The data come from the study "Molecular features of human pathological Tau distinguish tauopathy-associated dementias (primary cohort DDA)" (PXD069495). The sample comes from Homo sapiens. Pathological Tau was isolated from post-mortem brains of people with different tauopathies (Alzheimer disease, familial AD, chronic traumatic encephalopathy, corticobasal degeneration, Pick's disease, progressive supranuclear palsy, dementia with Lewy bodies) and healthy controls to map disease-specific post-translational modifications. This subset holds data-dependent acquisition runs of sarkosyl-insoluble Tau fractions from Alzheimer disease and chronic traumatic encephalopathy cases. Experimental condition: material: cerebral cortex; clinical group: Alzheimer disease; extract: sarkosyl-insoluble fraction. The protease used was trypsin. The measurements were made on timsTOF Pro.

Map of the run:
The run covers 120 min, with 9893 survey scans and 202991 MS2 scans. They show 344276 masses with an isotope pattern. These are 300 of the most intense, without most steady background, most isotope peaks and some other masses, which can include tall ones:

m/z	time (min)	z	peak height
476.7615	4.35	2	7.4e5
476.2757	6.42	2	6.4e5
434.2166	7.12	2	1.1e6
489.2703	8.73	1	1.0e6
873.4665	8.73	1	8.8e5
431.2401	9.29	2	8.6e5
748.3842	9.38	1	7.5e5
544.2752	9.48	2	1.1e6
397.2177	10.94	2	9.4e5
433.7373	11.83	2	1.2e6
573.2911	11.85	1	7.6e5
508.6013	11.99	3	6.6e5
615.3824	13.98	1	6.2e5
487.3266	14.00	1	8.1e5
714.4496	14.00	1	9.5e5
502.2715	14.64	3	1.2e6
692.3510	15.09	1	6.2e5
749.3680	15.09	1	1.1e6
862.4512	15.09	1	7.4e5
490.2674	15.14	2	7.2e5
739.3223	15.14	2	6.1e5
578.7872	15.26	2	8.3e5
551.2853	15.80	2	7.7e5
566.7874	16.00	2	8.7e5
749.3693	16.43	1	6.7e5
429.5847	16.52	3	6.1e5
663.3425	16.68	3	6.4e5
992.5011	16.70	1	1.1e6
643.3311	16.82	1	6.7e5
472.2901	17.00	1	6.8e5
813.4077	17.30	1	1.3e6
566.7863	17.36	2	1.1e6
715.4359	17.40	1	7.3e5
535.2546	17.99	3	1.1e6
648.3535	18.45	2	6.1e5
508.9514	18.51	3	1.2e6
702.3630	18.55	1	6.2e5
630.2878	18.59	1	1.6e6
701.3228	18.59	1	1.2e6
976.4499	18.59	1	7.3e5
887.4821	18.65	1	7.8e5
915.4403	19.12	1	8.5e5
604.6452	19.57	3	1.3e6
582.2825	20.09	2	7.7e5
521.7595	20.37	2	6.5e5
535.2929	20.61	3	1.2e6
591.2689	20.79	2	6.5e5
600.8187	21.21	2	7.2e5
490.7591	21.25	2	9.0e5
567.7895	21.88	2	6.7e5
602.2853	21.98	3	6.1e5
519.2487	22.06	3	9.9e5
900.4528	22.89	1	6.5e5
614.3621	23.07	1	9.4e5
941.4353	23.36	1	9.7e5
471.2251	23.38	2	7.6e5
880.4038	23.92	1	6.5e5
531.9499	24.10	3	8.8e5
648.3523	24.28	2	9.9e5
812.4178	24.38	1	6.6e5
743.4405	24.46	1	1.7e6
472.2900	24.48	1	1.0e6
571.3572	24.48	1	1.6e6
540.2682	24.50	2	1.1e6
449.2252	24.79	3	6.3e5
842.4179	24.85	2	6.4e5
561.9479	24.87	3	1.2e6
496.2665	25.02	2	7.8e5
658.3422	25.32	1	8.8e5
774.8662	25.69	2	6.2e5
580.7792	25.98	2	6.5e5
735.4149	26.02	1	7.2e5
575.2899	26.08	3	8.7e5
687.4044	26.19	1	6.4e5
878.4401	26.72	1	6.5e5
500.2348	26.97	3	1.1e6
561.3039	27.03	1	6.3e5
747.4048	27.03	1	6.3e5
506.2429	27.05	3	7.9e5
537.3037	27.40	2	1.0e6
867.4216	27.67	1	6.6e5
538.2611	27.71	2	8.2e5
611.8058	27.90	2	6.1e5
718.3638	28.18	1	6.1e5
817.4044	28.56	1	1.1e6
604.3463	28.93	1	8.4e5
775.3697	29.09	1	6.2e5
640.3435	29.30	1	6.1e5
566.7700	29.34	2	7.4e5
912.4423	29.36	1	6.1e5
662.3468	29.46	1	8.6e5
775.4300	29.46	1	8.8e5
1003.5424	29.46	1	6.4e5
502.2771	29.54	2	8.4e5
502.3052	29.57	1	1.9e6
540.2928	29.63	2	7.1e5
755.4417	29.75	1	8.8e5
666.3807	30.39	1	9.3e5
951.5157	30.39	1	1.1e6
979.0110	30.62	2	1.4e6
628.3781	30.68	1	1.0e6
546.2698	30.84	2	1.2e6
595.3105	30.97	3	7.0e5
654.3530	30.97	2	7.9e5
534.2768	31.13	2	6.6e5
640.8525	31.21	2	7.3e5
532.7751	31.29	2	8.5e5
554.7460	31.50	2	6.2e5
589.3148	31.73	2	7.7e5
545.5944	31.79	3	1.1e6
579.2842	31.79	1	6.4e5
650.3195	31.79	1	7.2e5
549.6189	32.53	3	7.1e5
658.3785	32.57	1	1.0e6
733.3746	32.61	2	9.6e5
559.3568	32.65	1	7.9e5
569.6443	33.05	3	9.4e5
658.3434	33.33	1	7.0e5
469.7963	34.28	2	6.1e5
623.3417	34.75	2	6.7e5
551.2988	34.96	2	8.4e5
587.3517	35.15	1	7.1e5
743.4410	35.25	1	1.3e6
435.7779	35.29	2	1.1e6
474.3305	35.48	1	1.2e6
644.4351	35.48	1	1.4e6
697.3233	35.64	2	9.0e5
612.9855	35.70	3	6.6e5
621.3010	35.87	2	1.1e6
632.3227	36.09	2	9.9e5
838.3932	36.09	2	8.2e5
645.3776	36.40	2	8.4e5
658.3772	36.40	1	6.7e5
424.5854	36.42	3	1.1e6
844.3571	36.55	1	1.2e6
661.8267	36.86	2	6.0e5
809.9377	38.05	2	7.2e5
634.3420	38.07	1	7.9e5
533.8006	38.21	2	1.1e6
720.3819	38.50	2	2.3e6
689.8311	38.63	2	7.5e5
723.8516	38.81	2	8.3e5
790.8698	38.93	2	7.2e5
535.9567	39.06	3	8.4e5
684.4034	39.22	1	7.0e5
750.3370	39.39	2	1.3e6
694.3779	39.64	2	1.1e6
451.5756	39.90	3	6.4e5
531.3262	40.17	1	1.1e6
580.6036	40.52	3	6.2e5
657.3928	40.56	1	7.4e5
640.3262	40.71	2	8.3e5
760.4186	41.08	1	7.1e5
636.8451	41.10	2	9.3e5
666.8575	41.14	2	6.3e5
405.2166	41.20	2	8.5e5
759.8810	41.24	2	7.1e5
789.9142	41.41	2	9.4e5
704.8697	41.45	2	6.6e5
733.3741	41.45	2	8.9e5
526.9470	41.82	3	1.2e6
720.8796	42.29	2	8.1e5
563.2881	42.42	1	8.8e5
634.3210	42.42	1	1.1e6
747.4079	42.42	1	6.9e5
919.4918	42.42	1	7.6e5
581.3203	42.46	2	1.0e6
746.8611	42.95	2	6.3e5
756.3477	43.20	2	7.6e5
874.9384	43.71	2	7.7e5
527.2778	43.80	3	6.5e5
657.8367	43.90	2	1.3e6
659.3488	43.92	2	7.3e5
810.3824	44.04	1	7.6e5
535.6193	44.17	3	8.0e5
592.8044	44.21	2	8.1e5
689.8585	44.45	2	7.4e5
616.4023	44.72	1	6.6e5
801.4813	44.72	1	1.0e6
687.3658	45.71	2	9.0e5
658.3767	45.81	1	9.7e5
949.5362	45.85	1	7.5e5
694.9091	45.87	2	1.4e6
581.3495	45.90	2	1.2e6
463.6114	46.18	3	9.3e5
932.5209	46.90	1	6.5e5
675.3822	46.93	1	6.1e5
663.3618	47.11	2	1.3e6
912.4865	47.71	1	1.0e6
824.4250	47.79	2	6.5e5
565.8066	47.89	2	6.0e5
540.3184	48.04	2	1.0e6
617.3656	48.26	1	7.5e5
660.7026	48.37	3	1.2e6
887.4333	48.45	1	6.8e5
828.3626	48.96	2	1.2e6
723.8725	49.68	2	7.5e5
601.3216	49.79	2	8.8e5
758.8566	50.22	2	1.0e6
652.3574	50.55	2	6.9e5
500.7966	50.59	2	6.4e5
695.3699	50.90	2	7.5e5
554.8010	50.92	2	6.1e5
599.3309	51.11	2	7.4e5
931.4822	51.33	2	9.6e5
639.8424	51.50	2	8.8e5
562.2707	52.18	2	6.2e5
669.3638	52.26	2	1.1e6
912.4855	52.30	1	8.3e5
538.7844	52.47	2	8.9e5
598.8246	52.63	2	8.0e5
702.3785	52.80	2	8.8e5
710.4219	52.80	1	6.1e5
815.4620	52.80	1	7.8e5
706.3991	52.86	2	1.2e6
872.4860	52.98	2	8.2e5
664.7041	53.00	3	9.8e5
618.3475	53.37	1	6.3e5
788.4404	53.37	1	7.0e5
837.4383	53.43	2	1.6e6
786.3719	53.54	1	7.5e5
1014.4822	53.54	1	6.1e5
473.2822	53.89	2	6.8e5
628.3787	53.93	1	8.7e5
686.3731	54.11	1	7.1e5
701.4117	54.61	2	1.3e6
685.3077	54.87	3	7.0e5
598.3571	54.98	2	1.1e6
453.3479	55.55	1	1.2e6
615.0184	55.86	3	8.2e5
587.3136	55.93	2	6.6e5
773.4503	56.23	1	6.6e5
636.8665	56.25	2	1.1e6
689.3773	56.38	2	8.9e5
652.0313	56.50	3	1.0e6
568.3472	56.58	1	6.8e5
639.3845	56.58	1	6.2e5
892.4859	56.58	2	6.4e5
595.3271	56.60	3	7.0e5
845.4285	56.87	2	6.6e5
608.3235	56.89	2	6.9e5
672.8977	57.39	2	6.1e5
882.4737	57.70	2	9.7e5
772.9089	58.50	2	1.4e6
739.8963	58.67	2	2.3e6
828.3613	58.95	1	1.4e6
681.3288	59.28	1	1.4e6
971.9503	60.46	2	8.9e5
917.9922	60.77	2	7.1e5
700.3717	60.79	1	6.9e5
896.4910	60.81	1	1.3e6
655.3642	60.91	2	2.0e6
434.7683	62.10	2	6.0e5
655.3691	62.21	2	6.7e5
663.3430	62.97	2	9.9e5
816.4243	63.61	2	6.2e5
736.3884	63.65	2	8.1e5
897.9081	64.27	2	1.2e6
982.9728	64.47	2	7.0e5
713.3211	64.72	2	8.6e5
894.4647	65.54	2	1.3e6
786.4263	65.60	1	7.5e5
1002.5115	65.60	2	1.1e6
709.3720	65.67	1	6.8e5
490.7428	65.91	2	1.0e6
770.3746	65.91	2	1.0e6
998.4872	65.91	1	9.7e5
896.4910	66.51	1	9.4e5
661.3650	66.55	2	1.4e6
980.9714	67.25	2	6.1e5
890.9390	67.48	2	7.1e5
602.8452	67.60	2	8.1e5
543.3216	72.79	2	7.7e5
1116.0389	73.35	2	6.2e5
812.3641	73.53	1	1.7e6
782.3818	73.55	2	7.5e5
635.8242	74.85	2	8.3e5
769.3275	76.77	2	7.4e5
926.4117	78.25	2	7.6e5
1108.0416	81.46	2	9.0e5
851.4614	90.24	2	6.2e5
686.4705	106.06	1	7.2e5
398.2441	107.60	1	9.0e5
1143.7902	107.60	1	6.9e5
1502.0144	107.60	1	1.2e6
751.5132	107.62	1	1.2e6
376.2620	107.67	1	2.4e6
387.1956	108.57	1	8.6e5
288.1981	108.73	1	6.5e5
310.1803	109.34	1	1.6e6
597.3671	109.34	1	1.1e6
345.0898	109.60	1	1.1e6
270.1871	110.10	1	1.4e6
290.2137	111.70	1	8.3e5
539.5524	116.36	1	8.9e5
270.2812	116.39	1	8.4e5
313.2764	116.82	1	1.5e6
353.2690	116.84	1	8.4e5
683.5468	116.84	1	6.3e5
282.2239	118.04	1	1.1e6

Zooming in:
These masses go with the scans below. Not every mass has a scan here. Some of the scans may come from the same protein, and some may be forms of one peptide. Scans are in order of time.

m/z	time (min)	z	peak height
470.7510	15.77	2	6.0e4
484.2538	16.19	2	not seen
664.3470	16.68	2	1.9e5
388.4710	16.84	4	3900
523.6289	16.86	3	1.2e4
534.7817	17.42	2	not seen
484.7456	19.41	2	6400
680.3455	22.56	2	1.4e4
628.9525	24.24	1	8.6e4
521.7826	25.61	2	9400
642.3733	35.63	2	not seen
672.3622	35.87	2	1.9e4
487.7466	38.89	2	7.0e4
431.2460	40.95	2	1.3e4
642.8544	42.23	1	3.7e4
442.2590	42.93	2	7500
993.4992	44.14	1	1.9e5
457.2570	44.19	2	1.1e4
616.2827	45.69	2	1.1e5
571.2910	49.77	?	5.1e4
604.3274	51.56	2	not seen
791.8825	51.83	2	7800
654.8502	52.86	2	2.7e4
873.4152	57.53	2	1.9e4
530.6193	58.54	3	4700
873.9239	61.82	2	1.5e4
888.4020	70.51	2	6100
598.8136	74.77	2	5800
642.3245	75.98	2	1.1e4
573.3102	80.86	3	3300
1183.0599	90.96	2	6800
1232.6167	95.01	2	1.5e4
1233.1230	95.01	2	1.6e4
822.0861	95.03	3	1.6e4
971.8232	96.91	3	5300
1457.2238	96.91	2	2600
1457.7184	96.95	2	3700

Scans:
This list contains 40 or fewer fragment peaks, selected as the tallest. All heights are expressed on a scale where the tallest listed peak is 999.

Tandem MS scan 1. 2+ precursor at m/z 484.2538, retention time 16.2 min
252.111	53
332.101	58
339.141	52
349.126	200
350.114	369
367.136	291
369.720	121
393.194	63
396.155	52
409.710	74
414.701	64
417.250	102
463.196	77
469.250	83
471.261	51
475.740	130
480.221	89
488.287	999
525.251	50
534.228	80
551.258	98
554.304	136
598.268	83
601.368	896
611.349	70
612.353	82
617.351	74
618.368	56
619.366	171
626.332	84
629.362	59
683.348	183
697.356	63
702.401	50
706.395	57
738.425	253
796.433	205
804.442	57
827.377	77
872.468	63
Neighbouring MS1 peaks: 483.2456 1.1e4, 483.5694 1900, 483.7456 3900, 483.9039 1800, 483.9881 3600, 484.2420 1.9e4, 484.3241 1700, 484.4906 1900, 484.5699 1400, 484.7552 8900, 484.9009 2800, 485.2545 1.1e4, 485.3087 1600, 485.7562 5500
Fragment matches:
ion	m/z
y3 +IER	417.250
y4 +A	488.287
y5 +L	601.368
y6 +H	738.425
y6^2	369.720
b3 +DNH	367.136
b4 +L	480.221
b5 +A	551.258
y4-NH3	471.261
b3-H2O	349.126
b3-NH3	350.114
b4-NH3	463.196
b5-NH3	534.228
a3	339.141
precursor-NH3^2	475.740
internal-NH	252.111
Candidates:
* DNHLAIER - 0.99
From: Band 4.1-like protein 1 (EPB41L1, Q9H4G0)

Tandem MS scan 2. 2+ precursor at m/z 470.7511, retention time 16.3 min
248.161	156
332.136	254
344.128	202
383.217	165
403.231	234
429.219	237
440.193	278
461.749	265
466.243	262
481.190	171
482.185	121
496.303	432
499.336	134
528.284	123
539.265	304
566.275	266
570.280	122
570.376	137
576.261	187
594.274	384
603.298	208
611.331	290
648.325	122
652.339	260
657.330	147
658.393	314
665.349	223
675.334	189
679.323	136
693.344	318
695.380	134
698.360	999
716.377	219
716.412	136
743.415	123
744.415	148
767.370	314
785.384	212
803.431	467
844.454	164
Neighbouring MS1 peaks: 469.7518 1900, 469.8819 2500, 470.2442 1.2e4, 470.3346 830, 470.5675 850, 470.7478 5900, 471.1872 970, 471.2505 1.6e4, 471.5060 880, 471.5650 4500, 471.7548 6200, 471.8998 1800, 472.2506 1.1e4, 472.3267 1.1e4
Fragment matches:
ion	m/z
y2 +TK	248.161
y7	803.431
b4	481.190
b5 +L	594.274
b6 +V	693.344
b3-H2O	332.136
b5-H2O	576.261
b6-H2O	675.334
a5	566.275
a6	665.349
precursor-H2O^2	461.749
internal-PDM	344.128
internal-PDMLVT	657.330
Candidates:
* HPDMLVTK - 0.95
From: Band 4.1-like protein 1 (EPB41L1, Q9H4G0)

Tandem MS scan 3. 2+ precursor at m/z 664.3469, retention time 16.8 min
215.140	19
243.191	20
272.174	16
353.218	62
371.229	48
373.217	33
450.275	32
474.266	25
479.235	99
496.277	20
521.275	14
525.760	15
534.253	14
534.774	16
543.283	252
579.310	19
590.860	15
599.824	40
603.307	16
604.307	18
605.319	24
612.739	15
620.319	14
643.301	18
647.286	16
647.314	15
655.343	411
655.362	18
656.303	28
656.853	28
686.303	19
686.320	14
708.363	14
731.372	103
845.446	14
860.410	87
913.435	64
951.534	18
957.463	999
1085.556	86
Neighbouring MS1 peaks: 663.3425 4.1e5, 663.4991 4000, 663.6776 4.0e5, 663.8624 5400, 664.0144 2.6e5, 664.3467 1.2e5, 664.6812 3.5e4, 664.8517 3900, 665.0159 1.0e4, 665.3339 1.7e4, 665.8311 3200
Fragment matches:
ion	m/z
y2 +PR	272.174
y3 +T	373.217
y4 +T	474.266
y5 +E	603.307
y6 +Q	731.372
y7 +E	860.410
y8 +P	957.463
y8^2	479.235
y9 +K	1085.556
y9^2	543.283
y10^2 +L	599.824
b3 +ELK	371.229
y9-NH3^2	534.774
b3-H2O	353.218
b4-H2O	450.275
b5-H2O	579.310
b6-NH3	708.363
a2	215.140
precursor-H2O^2	655.343
internal-PEQETT	686.303
Candidates:
* ELKPEQETTPR - 0.99
From: Band 4.1-like protein 1 (EPB41L1, Q9H4G0)

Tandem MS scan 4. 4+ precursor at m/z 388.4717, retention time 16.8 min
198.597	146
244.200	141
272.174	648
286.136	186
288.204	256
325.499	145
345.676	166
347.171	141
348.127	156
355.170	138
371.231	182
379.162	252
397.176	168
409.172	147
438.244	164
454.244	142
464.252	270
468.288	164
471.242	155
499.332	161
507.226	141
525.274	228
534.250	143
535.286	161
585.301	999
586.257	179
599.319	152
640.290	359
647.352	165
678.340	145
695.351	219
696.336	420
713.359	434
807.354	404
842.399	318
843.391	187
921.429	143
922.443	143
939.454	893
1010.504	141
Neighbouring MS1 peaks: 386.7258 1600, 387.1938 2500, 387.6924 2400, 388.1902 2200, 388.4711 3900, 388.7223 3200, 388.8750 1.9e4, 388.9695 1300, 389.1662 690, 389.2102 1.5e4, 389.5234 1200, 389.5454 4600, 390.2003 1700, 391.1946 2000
Fragment matches:
ion	m/z
y2 +PR	272.174
y5 +ET[Dehydrated]T	585.301
y6 +Q	713.359
y7 +E	842.399
y8 +P	939.454
b3 +IKE	371.231
y4-H2O	438.244
y6-H2O	695.351
y6-NH3	696.336
y8-H2O	921.429
y8-NH3	922.443
y9-H2O^2	525.274
Candidates:
* IKELKPEQET[Dehydrated]TPR - 0.40
* IKELKPEQETT[Dehydrated]PR - 0.40
* IKELKPEQE[Dehydrated]TTPR - 0.05
From: Band 4.1-like protein 1 (EPB41L1, Q9H4G0)

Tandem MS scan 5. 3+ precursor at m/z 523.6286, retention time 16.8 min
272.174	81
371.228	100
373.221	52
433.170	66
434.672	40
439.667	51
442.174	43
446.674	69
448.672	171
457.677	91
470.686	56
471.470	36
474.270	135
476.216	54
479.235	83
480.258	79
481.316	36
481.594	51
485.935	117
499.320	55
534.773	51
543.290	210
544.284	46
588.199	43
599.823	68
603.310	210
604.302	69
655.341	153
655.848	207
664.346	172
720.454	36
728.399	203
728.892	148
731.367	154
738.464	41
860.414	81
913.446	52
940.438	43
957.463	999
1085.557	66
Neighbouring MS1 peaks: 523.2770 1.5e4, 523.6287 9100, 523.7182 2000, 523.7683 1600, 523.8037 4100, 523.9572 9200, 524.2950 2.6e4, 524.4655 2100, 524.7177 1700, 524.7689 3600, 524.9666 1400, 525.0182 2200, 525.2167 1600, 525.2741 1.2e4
Compared with scan 3, this peptide measures about 241.18 Da heavier. Shared peaks include scan 3's y5, y6, y7, y8, y8^2, y9, y9^2 and y10^2.
Fragment matches:
ion	m/z
y2 +PR	272.174
y3 +T	373.221
y4 +T	474.270
y5 +E	603.310
y6 +Q	731.367
y7 +E	860.414
y8 +P	957.463
y8^2	479.235
y9 +K	1085.557
y9^2	543.290
y10^2 +L	599.823
y11^2 +E	664.346
y12^2 +K	728.399
y12^3	485.935
b3 +IKE	371.228
y8-NH3	940.438
y9-NH3^2	534.773
y11-H2O^2	655.341
y11-H2O^2 13C	655.848
Candidates:
* IKELKPEQETTPR - 0.99
From: Band 4.1-like protein 1 (EPB41L1, Q9H4G0)

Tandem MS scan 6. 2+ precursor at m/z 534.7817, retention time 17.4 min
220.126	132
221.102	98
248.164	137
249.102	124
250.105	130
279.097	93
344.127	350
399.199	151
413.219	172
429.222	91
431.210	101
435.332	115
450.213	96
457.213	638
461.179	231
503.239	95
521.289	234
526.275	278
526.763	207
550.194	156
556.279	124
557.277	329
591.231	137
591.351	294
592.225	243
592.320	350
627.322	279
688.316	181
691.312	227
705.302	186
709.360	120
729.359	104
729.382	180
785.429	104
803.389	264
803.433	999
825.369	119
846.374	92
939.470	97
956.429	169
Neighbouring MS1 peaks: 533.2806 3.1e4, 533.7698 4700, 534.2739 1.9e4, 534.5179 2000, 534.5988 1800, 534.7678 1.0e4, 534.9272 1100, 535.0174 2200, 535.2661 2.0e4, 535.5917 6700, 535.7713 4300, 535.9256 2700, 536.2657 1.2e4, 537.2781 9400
Fragment matches:
ion	m/z
y2 +TK	248.164
y5 +MLV	591.351
y7 +PD	803.433
y7-H2O	785.429
b2-NH3	249.102
b4-NH3	461.179
b5-H2O	591.231
b5-NH3	592.225
b6-NH3	705.302
b7-H2O	803.389
precursor-NH3^2	526.275
internal-PDM	344.127
internal-PDML	457.213
internal-PDMLV	556.279
Candidates:
* QHPDMLVTK - 0.70
* anything else - 0.30
From: Band 4.1-like protein 1 (EPB41L1, Q9H4G0), if the peptide is right

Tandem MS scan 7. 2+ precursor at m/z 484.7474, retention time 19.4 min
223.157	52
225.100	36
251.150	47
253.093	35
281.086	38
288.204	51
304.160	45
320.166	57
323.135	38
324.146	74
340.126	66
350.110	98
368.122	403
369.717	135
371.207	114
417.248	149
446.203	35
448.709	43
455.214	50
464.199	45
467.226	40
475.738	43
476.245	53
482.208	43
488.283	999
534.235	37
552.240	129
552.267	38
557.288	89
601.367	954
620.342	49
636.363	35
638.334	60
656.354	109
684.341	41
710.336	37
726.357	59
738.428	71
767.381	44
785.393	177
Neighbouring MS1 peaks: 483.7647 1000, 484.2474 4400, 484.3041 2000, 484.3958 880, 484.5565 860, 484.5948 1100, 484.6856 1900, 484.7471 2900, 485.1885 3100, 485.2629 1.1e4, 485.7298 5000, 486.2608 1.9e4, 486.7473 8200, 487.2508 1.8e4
Compared with scan 1, this peptide measures about 0.99 Da heavier. Shared peaks include scan 1's y3, y4, y5, y6 and y6^2. Moved by the same mass: scan 1's b3 to 368.122, b5 to 552.240.
Fragment matches:
ion	m/z
y2 +ER	304.160
y3 +I	417.248
y4 +A	488.283
y5 +L	601.367
y6 +H	738.428
y6^2	369.717
b3 +DN[Deamidated]H	368.122
b5 +LA	552.240
b3-H2O	350.110
b5-H2O	534.235
a3	340.126
precursor-H2O^2	475.738
internal-HL-CO	223.157
internal-N[Deamidated]H-CO	225.100
internal-HL	251.150
internal-N[Deamidated]H	253.093
Candidates:
* DN[Deamidated]HLAIER - 0.98
From: Band 4.1-like protein 1 (EPB41L1, Q9H4G0)

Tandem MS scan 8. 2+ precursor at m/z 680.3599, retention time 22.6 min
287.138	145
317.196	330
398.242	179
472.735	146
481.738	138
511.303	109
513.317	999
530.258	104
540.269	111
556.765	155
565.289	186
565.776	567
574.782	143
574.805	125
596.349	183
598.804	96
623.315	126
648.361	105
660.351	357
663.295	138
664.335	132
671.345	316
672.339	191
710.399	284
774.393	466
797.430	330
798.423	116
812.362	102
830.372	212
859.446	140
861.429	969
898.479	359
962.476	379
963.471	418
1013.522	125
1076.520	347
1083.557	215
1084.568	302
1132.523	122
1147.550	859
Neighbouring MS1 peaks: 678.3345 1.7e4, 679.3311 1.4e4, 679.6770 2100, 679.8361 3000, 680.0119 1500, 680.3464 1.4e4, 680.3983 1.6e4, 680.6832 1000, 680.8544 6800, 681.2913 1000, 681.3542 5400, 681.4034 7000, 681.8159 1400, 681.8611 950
Fragment matches:
ion	m/z
y3 +AAR	317.196
y5 +PV	513.317
y6 +M[Oxidation]	660.351
y7 +N	774.393
y8 +S	861.429
y9 +T	962.476
y9^2	481.738
y10 +N	1076.520
y11 +A	1147.550
b4	398.242
y6-CH4SO	596.349
y7-CH4SO	710.399
y8-CH4SO	797.430
y9-CH4SO	898.479
y9-H2O^2	472.735
y10-NH3^2	530.258
y11-CH4SO	1083.557
y11-NH3^2	565.776
b8-NH3	830.372
precursor-CH4SO^2	648.361
precursor-H2O^2	671.345
internal-ANT	287.138
y9 13C	963.471
Candidates:
* LVANTSNM[Oxidation]PVAAR - 0.99
From: V-type proton ATPase catalytic subunit A (ATP6V1A, P38606)

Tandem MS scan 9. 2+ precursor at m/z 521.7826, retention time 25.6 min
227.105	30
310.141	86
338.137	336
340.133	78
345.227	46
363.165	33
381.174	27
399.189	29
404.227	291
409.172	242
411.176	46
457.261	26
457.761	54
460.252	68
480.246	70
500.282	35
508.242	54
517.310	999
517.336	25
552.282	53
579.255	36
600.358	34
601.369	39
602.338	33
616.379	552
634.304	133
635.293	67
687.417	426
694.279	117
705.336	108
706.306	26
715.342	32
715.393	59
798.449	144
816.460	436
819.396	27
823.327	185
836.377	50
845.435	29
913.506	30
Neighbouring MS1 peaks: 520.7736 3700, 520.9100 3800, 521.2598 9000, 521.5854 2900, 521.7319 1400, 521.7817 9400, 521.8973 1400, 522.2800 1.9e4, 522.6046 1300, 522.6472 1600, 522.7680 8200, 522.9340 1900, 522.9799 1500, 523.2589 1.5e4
Fragment matches:
ion	m/z
y3 +QTR	404.227
y4 +L	517.310
y5 +V	616.379
y6 +A	687.417
y7 +E	816.460
y8 +P	913.506
y8^2	457.261
b2 +EP	227.105
y4-NH3	500.282
y7-H2O	798.449
b3-H2O	338.137
b4-H2O	409.172
b5-H2O	508.242
Candidates:
* EPEAVLQTR - 0.99
From: Band 4.1-like protein 1 (EPB41L1, Q9H4G0)

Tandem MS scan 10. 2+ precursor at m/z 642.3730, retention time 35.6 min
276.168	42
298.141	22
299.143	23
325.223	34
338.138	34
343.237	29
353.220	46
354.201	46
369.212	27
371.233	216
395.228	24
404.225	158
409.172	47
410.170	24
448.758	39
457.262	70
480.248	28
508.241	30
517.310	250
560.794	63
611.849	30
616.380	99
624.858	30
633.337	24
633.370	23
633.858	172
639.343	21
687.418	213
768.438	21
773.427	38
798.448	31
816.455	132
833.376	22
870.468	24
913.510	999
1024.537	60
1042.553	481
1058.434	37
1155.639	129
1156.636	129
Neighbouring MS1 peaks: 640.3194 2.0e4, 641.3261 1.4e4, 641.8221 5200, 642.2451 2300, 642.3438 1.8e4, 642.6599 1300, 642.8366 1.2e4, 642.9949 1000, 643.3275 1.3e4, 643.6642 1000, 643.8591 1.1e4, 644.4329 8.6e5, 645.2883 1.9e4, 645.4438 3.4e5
Against scan 9, this peptide measures about 241.18 Da heavier. Recurring here: scan 9's y3, y4, y5, y6, y7, y8 and y8^2.
Fragment matches:
ion	m/z
y2 +TR	276.168
y3 +Q	404.225
y4 +L	517.310
y5 +V	616.380
y6 +A	687.418
y7 +E	816.455
y8 +P	913.510
y8^2	457.262
y9 +E	1042.553
y10 +I	1155.639
b3 +KIE	371.233
y7-H2O	798.448
y9-H2O	1024.537
b3-H2O	353.220
b3-NH3	354.201
a3	343.237
precursor-H2O^2	633.370
precursor-NH3^2	633.858
internal-PEA	298.141
y10 13C	1156.636
Candidates:
* KIEPEAVLQTR - 0.99
From: Band 4.1-like protein 1 (EPB41L1, Q9H4G0)

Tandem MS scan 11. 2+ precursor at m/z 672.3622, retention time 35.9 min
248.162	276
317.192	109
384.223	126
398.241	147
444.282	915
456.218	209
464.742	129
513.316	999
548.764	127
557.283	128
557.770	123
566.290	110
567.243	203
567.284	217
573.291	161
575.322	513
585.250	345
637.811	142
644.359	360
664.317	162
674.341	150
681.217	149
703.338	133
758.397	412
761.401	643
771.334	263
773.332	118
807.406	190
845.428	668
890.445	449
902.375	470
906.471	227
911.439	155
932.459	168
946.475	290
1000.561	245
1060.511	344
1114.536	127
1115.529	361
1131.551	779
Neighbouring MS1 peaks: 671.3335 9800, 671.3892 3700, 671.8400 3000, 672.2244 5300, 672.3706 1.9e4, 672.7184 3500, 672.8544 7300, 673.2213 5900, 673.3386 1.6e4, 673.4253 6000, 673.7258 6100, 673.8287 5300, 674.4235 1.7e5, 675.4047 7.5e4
Relative to scan 8, the neutral mass is about 16.00 Da lighter. Recurring here: scan 8's b4, y3 and y5. Moved by the same mass: that scan's y6 to 644.359, y7 to 758.397, y8 to 845.428, y9 to 946.475, y10 to 1060.511.
Fragment matches:
ion	m/z
y3 +AAR	317.192
y5 +PV	513.316
y6 +M	644.359
y7 +N	758.397
y8 +S	845.428
y9 +T	946.475
y10 +N	1060.511
y11 +A	1131.551
y11^2	566.290
b4	398.241
y9-H2O^2	464.742
y11-NH3	1114.536
y11-H2O^2	557.283
y11-NH3^2	557.770
b9-NH3	911.439
Candidates:
* LVANTSNMPVAAR - 0.99
From: V-type proton ATPase catalytic subunit A (ATP6V1A, P38606)

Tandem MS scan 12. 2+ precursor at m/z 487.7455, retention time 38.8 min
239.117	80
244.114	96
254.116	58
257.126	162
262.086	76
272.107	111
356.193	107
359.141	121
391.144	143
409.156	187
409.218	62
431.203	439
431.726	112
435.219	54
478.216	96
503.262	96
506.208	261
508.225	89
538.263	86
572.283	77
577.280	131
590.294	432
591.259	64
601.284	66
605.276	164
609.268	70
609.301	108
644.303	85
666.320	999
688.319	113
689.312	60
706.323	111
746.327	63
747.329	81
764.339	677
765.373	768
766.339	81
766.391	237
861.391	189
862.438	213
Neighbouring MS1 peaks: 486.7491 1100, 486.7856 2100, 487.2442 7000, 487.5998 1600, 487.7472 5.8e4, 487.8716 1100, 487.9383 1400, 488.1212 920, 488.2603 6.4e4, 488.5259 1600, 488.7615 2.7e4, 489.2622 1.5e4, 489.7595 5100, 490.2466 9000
Fragment matches:
ion	m/z
y2 +TH	257.126
y3 +V	356.193
y4 +F	503.262
y5 +S	590.294
y6 +C[Propionamide]	764.339
y7 +P	861.391
y7^2	431.203
y2-H2O	239.117
y5-H2O	572.283
y6-H2O	746.327
b5-H2O	601.284
internal-PC[Propionamide]S	359.141
internal-C[Propionamide]SF-H2O	391.144
internal-C[Propionamide]SF	409.156
internal-PC[Propionamide]SF	506.208
internal-C[Propionamide]SFV	508.225
internal-PC[Propionamide]SFV	605.276
internal-PC[Propionamide]SFVT	706.323
Candidates:
* LPC[Propionamide]SFVTH - 0.99
From: Band 4.1-like protein 1 (EPB41L1, Q9H4G0) (or a close relative)

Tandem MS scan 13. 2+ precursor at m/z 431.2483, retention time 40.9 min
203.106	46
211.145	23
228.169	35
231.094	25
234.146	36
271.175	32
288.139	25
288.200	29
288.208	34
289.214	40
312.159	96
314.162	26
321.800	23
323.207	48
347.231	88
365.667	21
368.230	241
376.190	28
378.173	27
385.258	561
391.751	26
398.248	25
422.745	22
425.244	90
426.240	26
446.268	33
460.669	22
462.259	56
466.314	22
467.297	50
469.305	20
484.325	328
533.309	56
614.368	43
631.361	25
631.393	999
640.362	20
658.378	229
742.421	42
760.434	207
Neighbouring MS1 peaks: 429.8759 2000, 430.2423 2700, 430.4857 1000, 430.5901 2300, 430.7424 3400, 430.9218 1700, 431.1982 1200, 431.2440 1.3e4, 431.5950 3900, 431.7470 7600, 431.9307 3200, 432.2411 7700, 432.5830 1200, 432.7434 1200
Fragment matches:
ion	m/z
y2 +LR	288.200
y3 +P	385.258
y4 +V	484.325
y5 +F	631.393
y6 +E	760.434
b2 +TE	231.094
b3 +F	378.173
y2-NH3	271.175
y3-NH3	368.230
y4-H2O	466.314
y4-NH3	467.297
y5-NH3	614.368
y6-H2O	742.421
a2	203.106
internal-PL	211.145
internal-EFV	376.190
Candidates:
* TEFVPLR - 0.99
From: V-type proton ATPase catalytic subunit A (ATP6V1A, P38606)

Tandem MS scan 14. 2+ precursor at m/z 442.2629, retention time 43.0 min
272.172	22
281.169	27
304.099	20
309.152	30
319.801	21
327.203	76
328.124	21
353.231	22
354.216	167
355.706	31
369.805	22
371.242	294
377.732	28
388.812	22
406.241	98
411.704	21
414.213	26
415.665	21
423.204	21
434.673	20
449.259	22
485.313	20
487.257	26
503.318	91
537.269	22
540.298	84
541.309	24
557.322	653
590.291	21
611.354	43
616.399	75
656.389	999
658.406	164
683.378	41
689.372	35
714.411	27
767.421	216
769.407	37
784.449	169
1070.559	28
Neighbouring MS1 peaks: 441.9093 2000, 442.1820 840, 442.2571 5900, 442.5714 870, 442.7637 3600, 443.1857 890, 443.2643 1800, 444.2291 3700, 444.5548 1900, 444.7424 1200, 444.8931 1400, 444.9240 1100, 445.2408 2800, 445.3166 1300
Fragment matches:
ion	m/z
y3 +PVR	371.242
y4 +W	557.322
y5 +V	656.389
y6 +Q	784.449
b3 +VQV	327.203
y3-H2O	353.231
y3-NH3	354.216
y4-NH3	540.298
y6-NH3	767.421
internal-QVW	414.213
Candidates:
* VQVWPVR - 0.98
From: V-type proton ATPase catalytic subunit A (ATP6V1A, P38606)

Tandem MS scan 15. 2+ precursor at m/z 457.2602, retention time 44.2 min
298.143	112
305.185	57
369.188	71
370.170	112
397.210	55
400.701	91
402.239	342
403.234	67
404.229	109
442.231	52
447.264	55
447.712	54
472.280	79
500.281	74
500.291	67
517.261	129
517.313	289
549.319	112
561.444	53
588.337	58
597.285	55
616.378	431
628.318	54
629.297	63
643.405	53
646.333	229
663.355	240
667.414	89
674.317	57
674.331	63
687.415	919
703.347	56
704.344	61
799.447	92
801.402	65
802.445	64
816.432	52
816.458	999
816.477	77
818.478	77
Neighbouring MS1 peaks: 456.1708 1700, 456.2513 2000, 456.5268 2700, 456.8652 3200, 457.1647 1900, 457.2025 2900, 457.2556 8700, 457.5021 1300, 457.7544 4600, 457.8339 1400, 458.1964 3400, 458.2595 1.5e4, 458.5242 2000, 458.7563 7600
Against scan 9, this peptide measures about 129.04 Da lighter. Shared peaks include scan 9's y3, y4, y5, y6 and y7.
Fragment matches:
ion	m/z
y3 +QTR	404.229
y4 +L	517.313
y5 +V	616.378
y6 +A	687.415
y7 +E	816.458
b3 +PEA	298.143
b4 +V	397.210
y4-NH3	500.281
Candidates:
* PEAVLQTR - 0.99
From: Band 4.1-like protein 1 (EPB41L1, Q9H4G0) (or a close relative)

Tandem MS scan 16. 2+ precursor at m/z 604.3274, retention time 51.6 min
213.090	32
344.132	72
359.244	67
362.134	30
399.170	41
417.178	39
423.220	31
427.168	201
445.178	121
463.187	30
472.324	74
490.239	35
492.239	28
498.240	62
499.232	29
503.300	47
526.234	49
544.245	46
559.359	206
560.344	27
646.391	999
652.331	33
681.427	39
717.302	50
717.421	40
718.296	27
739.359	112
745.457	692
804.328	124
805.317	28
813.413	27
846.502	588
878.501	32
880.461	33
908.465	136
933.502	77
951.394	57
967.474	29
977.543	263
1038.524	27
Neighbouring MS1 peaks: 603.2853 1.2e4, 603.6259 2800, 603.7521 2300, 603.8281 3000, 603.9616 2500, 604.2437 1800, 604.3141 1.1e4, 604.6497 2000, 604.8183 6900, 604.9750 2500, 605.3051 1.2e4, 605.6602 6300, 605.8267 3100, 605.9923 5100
Fragment matches:
ion	m/z
y3 +AIR	359.244
y4 +L	472.324
y5 +S	559.359
y6 +S	646.391
y7 +V	745.457
y8 +T	846.502
y9 +M	977.543
b3 +ETM	362.134
b4 +T	463.187
b2-H2O	213.090
b3-H2O	344.132
b4-H2O	445.178
b5-H2O	544.245
b7-H2O	718.296
Candidates:
* ETMTVSSLAIR - 0.99
From: Band 4.1-like protein 1 (EPB41L1, Q9H4G0)

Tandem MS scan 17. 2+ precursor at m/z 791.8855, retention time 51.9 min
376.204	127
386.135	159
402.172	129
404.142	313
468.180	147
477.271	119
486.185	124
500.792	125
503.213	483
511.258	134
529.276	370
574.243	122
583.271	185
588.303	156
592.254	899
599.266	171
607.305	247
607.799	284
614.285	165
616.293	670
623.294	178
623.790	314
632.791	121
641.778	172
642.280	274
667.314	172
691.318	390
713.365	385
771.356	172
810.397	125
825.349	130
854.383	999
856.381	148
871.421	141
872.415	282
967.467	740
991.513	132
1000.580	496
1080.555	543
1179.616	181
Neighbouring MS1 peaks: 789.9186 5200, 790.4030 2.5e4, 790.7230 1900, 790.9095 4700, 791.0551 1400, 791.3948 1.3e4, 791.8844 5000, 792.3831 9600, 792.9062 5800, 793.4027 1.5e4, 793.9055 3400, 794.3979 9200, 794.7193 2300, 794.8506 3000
Fragment matches:
ion	m/z
y5	592.254
y6 +V	691.318
y7 +Y	854.383
y8 +I	967.467
y9 +I	1080.555
y10 +V	1179.616
b4	404.142
b5 +V	503.213
b6 +I	616.293
b9 +IYV	991.513
y5-H2O	574.243
b4-H2O	386.135
b5-NH3	486.185
b6-NH3	599.266
a6	588.303
Candidates:
* SNSDVIIYVGC[Propionamide]GER - 0.90
From: V-type proton ATPase catalytic subunit A (ATP6V1A, P38606)

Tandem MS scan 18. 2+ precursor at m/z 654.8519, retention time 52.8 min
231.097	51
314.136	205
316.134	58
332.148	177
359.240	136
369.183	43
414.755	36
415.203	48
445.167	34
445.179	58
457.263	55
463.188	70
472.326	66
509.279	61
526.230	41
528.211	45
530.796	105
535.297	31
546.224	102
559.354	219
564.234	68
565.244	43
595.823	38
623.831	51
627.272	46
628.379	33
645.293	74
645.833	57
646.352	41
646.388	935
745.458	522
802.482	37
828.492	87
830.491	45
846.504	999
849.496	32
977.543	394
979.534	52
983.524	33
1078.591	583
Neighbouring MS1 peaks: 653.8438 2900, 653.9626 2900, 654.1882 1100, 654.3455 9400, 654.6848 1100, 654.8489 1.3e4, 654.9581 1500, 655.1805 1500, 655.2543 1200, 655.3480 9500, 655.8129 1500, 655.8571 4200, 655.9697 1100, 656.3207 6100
Against scan 16, this peptide measures about 101.05 Da heavier. Shared peaks include scan 16's y3, y4, y5, y6, y7, y8 and y9. Shifted by that mass: scan 16's b3 to 463.188 (b4 here), b4 to 564.234 (b5 here).
Fragment matches:
ion	m/z
y3 +AIR	359.240
y4 +L	472.326
y5 +S	559.354
y6 +S	646.388
y7 +V	745.458
y8 +T	846.504
y9 +M	977.543
y10 +T	1078.591
b2 +TE	231.097
b3 +T	332.148
b4 +M	463.188
b5 +T	564.234
y6-H2O	628.379
y8-H2O	828.492
y8-H2O^2	414.755
y10-H2O^2	530.796
b3-H2O	314.136
b4-H2O	445.179
b5-H2O	546.224
b6-H2O	645.293
precursor-H2O^2	645.833
Candidates:
* TETMTVSSLAIR - 0.99
From: Band 4.1-like protein 1 (EPB41L1, Q9H4G0)

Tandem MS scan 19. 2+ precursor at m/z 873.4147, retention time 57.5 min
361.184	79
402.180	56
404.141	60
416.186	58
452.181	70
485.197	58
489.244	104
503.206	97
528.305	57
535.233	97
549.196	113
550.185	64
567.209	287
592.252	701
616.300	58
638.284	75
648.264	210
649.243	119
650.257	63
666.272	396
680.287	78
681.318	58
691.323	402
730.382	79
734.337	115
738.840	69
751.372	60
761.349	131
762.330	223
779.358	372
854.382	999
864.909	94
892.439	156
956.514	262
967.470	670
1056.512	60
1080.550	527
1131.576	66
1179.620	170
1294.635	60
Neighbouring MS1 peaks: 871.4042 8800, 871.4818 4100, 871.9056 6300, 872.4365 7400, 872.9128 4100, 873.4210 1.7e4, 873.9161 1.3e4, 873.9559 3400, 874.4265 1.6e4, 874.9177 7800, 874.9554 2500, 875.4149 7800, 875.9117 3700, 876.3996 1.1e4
Compared with scan 17, this peptide measures about 163.06 Da heavier. Shared peaks include that scan's y5, y6, y7, y8, y9 and y10. Moved by the same mass: that scan's b4 to 567.209 (b5 here), b5 to 666.272 (b6 here), b6 to 779.358 (b7 here).
Fragment matches:
ion	m/z
y3 +GER	361.184
y4 +C[Propionamide]	535.233
y5 +G	592.252
y6 +V	691.323
y7 +Y	854.382
y8 +I	967.470
y9 +I	1080.550
y10 +V	1179.620
y11 +D	1294.635
b4	452.181
b5 +D	567.209
b6 +V	666.272
b7 +I	779.358
b8 +I	892.439
b5-H2O	549.196
b5-NH3	550.185
b6-H2O	648.264
b6-NH3	649.243
b7-H2O	761.349
b7-NH3	762.330
precursor-NH3^2	864.909
internal-SNSD	404.141
Candidates:
* YSNSDVIIYVGC[Propionamide]GER - 0.99
From: V-type proton ATPase catalytic subunit A (ATP6V1A, P38606)

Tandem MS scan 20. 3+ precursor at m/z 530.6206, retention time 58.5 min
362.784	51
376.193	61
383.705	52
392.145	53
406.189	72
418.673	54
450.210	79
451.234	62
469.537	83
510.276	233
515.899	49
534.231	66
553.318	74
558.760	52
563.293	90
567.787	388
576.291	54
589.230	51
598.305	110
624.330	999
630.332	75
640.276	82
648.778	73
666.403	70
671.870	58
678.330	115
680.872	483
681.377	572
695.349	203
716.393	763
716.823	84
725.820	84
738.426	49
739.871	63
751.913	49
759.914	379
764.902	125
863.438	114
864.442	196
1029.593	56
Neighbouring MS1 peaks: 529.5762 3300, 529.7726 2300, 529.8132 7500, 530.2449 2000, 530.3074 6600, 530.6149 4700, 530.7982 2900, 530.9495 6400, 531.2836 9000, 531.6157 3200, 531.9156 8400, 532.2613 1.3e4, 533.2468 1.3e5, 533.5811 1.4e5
Fragment matches:
ion	m/z
y3 +FER	451.234
y4 +F	598.305
y5 +P	695.349
y7 +PA	863.438
y8^2 +R	510.276
y9^2 +D	567.787
y10^2 +I	624.330
y11^2 +L	680.872
y12^2 +A	716.393
y13^2 +S	759.914
y5-NH3	678.330
y11-H2O^2	671.870
y11^2 13C	681.377
Candidates:
* ASALIDRPAPFFER - 0.99
From: Band 4.1-like protein 1 (EPB41L1, Q9H4G0)

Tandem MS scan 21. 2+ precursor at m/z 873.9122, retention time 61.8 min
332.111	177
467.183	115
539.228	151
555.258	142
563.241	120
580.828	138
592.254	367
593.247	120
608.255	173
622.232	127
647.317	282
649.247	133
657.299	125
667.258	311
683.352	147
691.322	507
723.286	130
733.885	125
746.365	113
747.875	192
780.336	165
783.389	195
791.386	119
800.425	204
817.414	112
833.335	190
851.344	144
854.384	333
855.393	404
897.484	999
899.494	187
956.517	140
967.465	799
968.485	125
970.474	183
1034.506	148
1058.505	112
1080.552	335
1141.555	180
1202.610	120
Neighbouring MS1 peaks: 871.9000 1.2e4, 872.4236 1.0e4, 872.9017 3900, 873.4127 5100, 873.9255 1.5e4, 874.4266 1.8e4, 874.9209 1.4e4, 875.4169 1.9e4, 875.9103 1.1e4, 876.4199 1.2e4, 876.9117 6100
Relative to scan 19, this peptide measures about 0.99 Da heavier. Shared peaks include that scan's y5, y6, y7, y8 and y9. Moved by the same mass: scan 19's b6 to 667.258, b7 to 780.336.
Fragment matches:
ion	m/z
y5	592.254
y6 +V	691.322
y7 +Y	854.384
y8 +I	967.465
y9 +I	1080.552
b6	667.258
b7 +I	780.336
b6-H2O	649.247
Candidates:
* YSN[Deamidated]SDVIIYVGC[Propionamide]GER - 0.85
* anything else - 0.15
From: V-type proton ATPase catalytic subunit A (ATP6V1A, P38606)

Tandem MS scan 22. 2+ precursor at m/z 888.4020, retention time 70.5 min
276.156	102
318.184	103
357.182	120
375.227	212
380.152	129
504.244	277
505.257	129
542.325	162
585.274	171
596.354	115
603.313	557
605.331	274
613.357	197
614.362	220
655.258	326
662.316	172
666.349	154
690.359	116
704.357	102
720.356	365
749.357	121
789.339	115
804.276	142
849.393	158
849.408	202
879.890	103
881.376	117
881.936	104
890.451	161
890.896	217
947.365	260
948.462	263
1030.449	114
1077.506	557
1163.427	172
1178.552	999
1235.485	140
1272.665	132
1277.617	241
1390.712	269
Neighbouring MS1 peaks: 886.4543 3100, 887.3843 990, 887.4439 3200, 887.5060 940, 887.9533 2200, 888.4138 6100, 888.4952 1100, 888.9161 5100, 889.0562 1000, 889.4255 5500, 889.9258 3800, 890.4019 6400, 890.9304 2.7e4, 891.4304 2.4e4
Fragment matches:
ion	m/z
y2 +EK	276.156
y3 +V	375.227
y5 +C[Trioxidation]E	655.258
y7 +YE	947.365
y9 +SE	1163.427
b5	542.325
b6 +A	613.357
precursor-NH3^2	879.890
Candidates:
* VTLLDASEYEC[Trioxidation]EVEK - 0.40
* anything else - 0.60
From: Band 4.1-like protein 1 (EPB41L1, Q9H4G0), if the peptide is right

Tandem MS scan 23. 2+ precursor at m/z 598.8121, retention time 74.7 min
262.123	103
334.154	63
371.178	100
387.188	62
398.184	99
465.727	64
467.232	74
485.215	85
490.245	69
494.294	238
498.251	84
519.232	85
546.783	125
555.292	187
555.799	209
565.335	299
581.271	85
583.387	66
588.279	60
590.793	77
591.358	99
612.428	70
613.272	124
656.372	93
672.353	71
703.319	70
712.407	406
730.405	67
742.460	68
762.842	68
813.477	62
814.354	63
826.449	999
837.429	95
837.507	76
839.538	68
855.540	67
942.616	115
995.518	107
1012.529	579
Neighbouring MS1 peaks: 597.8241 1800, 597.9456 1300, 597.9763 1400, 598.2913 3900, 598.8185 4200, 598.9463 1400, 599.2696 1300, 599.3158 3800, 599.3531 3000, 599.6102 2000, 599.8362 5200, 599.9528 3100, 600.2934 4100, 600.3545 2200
Fragment matches:
ion	m/z
y4	494.294
y5 +A	565.335
y6 +F	712.407
y7 +N	826.449
y8 +W	1012.529
y9^2 +P	555.292
b3 +SPW	371.178
b4 +N	485.215
b6 +FA	703.319
y8-NH3	995.518
y8-NH3^2	498.251
y9-NH3^2	546.783
internal-PWN	398.184
internal-FAFT	467.232
y9^2 13C	555.799
Candidates:
* SPWNFAFTVK - 0.99
From: Band 4.1-like protein 1 (EPB41L1, Q9H4G0)

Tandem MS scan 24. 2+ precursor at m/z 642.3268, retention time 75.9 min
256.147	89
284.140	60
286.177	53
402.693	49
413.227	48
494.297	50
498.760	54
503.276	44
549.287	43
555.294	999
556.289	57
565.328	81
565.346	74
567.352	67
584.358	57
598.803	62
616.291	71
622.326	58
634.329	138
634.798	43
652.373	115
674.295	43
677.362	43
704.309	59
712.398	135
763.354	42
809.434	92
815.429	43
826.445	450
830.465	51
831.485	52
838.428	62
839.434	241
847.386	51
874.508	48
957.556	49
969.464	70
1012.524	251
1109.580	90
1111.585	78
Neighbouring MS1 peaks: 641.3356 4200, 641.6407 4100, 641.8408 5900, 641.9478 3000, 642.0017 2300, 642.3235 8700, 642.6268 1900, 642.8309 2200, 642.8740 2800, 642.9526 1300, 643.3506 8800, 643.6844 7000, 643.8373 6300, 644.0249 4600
Compared with scan 23, the neutral mass is about 87.03 Da heavier. The peaks in common include that scan's y4, y5, y6, y7, y8 and y9^2.
Fragment matches:
ion	m/z
y4	494.297
y5 +A	565.328
y6 +F	712.398
y7 +N	826.445
y8 +W	1012.524
y9 +P	1109.580
y9^2	555.294
y10^2 +S	598.803
y7-NH3	809.434
internal-PW-CO	256.147
internal-PW	284.140
internal-PWNFA	616.291
internal-PWNFAF	763.354
Candidates:
* SSPWNFAFTVK - 0.99
From: Band 4.1-like protein 1 (EPB41L1, Q9H4G0)

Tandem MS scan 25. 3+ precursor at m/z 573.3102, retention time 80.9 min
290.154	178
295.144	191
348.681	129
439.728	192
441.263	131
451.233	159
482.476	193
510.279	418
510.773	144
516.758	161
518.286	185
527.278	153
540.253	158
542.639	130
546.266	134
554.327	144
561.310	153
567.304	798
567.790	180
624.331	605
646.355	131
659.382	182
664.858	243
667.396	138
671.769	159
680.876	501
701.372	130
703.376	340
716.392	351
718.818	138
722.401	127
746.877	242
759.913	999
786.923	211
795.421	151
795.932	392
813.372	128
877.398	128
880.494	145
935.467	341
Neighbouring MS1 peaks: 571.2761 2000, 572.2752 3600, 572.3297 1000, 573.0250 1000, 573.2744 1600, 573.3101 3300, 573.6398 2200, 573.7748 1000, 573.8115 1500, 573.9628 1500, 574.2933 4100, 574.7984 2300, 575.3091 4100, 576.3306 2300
Against scan 20, the neutral mass is about 128.07 Da heavier. Recurring here: scan 20's y3, y8^2, y9^2, y10^2, y11^2, y12^2 and y13^2.
Fragment matches:
ion	m/z
y3 +FER	451.233
y8^2	510.279
y9^2 +D	567.790
y10^2 +I	624.331
y11^2 +L	680.876
y12^2 +A	716.392
y13^2 +S	759.913
y14^2 +A	795.421
y14-NH3^2	786.923
precursor-H2O^3	567.304
internal-FF	295.144
Candidates:
* QASALIDRPAPFFER - 0.99
From: Band 4.1-like protein 1 (EPB41L1, Q9H4G0)

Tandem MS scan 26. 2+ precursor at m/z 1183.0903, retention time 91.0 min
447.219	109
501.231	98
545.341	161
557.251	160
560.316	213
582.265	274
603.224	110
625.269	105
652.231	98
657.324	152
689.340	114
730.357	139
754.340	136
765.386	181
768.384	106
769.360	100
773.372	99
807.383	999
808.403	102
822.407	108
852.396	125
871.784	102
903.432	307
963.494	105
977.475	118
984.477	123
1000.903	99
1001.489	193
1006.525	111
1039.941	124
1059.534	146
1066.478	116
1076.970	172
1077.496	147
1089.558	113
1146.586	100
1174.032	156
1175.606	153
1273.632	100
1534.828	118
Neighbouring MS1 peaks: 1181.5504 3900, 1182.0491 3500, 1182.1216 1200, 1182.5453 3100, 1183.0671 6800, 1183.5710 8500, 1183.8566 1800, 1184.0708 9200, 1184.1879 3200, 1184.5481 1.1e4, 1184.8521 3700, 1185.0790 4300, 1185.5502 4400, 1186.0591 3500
Fragment matches:
ion	m/z
y5	582.265
y8 +PGA	807.383
y18^2	903.432
b5	560.316
b12	1273.632
y12-H2O	1175.606
Candidates:
* LDALFPC[Propionamide]VQGGTTAIPGAFGC[Propionamide]GK - 0.60
* anything else - 0.40
From: V-type proton ATPase catalytic subunit A (ATP6V1A, P38606), if the peptide is right

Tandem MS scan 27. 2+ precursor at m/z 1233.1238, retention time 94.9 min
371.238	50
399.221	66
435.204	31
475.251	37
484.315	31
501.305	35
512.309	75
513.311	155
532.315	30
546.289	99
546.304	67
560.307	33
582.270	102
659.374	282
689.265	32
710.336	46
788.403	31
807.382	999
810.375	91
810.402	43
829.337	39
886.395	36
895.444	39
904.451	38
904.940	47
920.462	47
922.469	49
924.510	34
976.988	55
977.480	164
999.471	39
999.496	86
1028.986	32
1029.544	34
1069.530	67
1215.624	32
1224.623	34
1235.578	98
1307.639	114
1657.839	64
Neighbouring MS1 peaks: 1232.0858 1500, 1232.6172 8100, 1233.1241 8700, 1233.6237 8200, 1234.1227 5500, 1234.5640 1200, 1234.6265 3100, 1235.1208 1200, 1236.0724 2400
Fragment matches:
ion	m/z
y4	435.204
y5 +F	582.270
y7 +GA	710.336
y8 +P	807.382
y9 +I	920.462
y14	1307.639
y19^2	976.988
b4	399.221
b5 +L	512.309
b6 +F	659.374
b9 +PC[Propionamide]V	1029.544
b16	1657.839
a5	484.315
b5 13C	513.311
Candidates:
* VLDALFPC[Propionamide]VQGGTTAIPGAFGC[Propionamide]GK with an M+1 precursor - 0.75
* VLDALFPC[Propionamide]VQ[Deamidated]GGTTAIPGAFGC[Propionamide]GK - 0.15
From: V-type proton ATPase catalytic subunit A (ATP6V1A, P38606)

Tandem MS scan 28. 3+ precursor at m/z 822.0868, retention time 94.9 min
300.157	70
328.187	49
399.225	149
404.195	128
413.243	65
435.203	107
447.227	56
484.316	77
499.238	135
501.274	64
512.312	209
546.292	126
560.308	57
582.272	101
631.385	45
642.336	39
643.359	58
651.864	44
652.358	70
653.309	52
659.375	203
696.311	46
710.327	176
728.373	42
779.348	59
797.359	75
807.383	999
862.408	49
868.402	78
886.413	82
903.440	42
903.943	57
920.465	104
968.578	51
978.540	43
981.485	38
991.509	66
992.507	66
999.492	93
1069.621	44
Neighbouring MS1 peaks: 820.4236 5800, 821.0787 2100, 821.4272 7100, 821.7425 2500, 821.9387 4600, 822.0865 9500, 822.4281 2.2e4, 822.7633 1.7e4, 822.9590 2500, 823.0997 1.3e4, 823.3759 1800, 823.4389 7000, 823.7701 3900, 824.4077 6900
Fragment matches:
ion	m/z
y4	435.203
y5 +F	582.272
y6 +A	653.309
y7 +G	710.327
y8 +P	807.383
y8^2	404.195
y9 +I	920.465
y10 +A	991.509
y18^2	903.440
b3 +VLD	328.187
b4 +A	399.225
b5 +L	512.312
b6 +F	659.375
a5	484.316
a6	631.385
internal-LDA	300.157
internal-LDAL	413.243
internal-DALF	447.227
internal-PC[Propionamide]VQ	499.238
y18^2 13C	903.943
y10 13C	992.507
Candidates:
* VLDALFPC[Propionamide]VQGGTTAIPGAFGC[Propionamide]GK - 0.90
From: V-type proton ATPase catalytic subunit A (ATP6V1A, P38606)

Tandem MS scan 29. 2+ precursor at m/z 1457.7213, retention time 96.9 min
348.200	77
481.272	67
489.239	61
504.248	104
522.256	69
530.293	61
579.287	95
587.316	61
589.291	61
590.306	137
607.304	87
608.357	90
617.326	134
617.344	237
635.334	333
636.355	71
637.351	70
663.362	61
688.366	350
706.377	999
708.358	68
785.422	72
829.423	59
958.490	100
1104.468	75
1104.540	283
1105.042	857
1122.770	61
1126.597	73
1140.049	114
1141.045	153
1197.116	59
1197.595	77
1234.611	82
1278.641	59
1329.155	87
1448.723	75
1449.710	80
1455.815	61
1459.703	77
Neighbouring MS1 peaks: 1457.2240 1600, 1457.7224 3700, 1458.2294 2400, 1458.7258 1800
Fragment matches: nothing assigned
Candidates: unknown

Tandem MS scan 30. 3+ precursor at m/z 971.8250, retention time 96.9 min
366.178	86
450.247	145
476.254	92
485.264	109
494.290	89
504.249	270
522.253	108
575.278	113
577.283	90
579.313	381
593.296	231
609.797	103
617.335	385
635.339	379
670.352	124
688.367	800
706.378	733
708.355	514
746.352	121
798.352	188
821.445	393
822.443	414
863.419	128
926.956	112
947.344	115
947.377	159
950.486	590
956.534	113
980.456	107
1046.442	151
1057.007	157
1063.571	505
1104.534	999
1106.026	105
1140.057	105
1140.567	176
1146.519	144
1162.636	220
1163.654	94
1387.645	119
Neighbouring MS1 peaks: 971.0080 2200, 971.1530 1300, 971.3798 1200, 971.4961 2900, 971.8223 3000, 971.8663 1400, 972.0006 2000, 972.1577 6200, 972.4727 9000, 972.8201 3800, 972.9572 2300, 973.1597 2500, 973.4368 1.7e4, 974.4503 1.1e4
Fragment matches:
ion	m/z
y5	579.313
y6 +E	708.355
y7 +L	821.445
y8 +E	950.486
y9 +L	1063.571
y10 +V	1162.636
y20^2	1104.534
y21^2 +A	1140.057
b5	522.253
b6 +I	635.339
b7 +A	706.378
b5-H2O	504.249
b6-H2O	617.335
b7-H2O	688.367
internal-PPGN	366.178
internal-LELE	485.264
y7 13C	822.443
y21^2 13C	1140.567
Candidates:
* GTVTYIAPPGNYDTSDVVLELEFEGVK - 0.90
From: V-type proton ATPase catalytic subunit A (ATP6V1A, P38606)

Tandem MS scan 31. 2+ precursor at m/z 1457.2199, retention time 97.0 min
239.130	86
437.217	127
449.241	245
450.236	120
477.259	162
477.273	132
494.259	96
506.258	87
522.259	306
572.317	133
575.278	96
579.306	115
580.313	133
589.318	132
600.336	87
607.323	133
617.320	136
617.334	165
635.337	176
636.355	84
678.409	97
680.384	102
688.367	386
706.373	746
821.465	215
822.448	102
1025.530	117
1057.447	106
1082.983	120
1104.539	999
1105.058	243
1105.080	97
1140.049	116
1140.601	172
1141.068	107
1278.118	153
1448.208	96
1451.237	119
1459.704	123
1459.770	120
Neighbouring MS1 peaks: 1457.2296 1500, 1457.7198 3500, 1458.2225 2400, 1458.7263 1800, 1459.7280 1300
Same neutral mass as scan 30, in a different charge state and at about the same time. Recurring here: that scan's b5, b6, b7, y5, y20^2 and y21^2.
Fragment matches:
ion	m/z
y5	579.306
y20^2	1104.539
y21^2 +A	1140.049
y23^2 +YI	1278.118
b5	522.259
b6 +I	635.337
b7 +A	706.373
b6-H2O	617.334
b7-H2O	688.367
a5	494.259
precursor-H2O^2	1448.208
Candidates:
* GTVTYIAPPGNYDTSDVVLELEFEGVK - 0.60
* anything else - 0.40
From: V-type proton ATPase catalytic subunit A (ATP6V1A, P38606), if the peptide is right

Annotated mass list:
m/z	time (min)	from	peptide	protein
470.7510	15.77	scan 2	HPDMLVTK	EPB41L1
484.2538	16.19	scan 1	DNHLAIER	EPB41L1
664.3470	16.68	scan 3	ELKPEQETTPR	EPB41L1
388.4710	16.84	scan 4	IKELKPEQET[Dehydrated]TPR (site uncertain)	EPB41L1
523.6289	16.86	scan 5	IKELKPEQETTPR	EPB41L1
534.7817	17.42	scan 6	QHPDMLVTK (uncertain)	EPB41L1, if the peptide is right
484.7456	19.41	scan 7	DN[Deamidated]HLAIER	EPB41L1
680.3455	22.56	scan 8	LVANTSNM[Oxidation]PVAAR	ATP6V1A
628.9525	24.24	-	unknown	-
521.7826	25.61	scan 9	EPEAVLQTR	EPB41L1
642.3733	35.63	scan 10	KIEPEAVLQTR	EPB41L1
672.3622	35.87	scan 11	LVANTSNMPVAAR	ATP6V1A
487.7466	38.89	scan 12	LPC[Propionamide]SFVTH	EPB41L1 (or a close relative)
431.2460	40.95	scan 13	TEFVPLR	ATP6V1A
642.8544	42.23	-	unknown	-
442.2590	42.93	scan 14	VQVWPVR	ATP6V1A
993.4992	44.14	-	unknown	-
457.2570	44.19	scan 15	PEAVLQTR	EPB41L1 (or a close relative)
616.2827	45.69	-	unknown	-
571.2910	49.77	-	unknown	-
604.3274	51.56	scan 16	ETMTVSSLAIR	EPB41L1
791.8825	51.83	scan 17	SNSDVIIYVGC[Propionamide]GER	ATP6V1A
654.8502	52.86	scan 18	TETMTVSSLAIR	EPB41L1
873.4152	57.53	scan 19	YSNSDVIIYVGC[Propionamide]GER	ATP6V1A
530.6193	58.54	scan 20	ASALIDRPAPFFER	EPB41L1
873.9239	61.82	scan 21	YSN[Deamidated]SDVIIYVGC[Propionamide]GER	ATP6V1A
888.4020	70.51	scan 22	VTLLDASEYEC[Trioxidation]EVEK (only a guess)	EPB41L1, if the peptide is right
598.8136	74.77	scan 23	SPWNFAFTVK	EPB41L1
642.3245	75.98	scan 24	SSPWNFAFTVK	EPB41L1
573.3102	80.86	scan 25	QASALIDRPAPFFER	EPB41L1
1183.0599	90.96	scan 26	LDALFPC[Propionamide]VQGGTTAIPGAFGC[Propionamide]GK (uncertain)	ATP6V1A, if the peptide is right
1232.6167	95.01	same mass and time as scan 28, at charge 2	VLDALFPC[Propionamide]VQGGTTAIPGAFGC[Propionamide]GK	ATP6V1A
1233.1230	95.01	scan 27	VLDALFPC[Propionamide]VQGGTTAIPGAFGC[Propionamide]GK with an M+1 precursor (uncertain)	ATP6V1A
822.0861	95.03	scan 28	VLDALFPC[Propionamide]VQGGTTAIPGAFGC[Propionamide]GK	ATP6V1A
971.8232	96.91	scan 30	GTVTYIAPPGNYDTSDVVLELEFEGVK	ATP6V1A
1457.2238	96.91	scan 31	GTVTYIAPPGNYDTSDVVLELEFEGVK (uncertain)	ATP6V1A, if the peptide is right
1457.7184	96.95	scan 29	unknown	-

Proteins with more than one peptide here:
- Scans 1, 2, 3, 4, 5, 7, 9, 10, 12, 15, 16, 18, 20, 23, 24 and 25: 14 peptides of Band 4.1-like protein 1 (EPB41L1, Q9H4G0). These scans cover residues 164-174, 205-212, 405-419, 479-491, 596-603, 697-708, 710-720 and 853-860 of its 881 residues. 2 of the peptides could also come from a close relative. Scans 6 and 22 may belong here too.
- Scans 8, 11, 13, 14, 17, 19, 21, 27, 28 and 30: 7 peptides of V-type proton ATPase catalytic subunit A (ATP6V1A, P38606). These scans cover residues 174-200, 206-212, 233-256, 266-280, 311-323 and 470-476 of its 617 residues. Scans 26 and 31 may belong here too.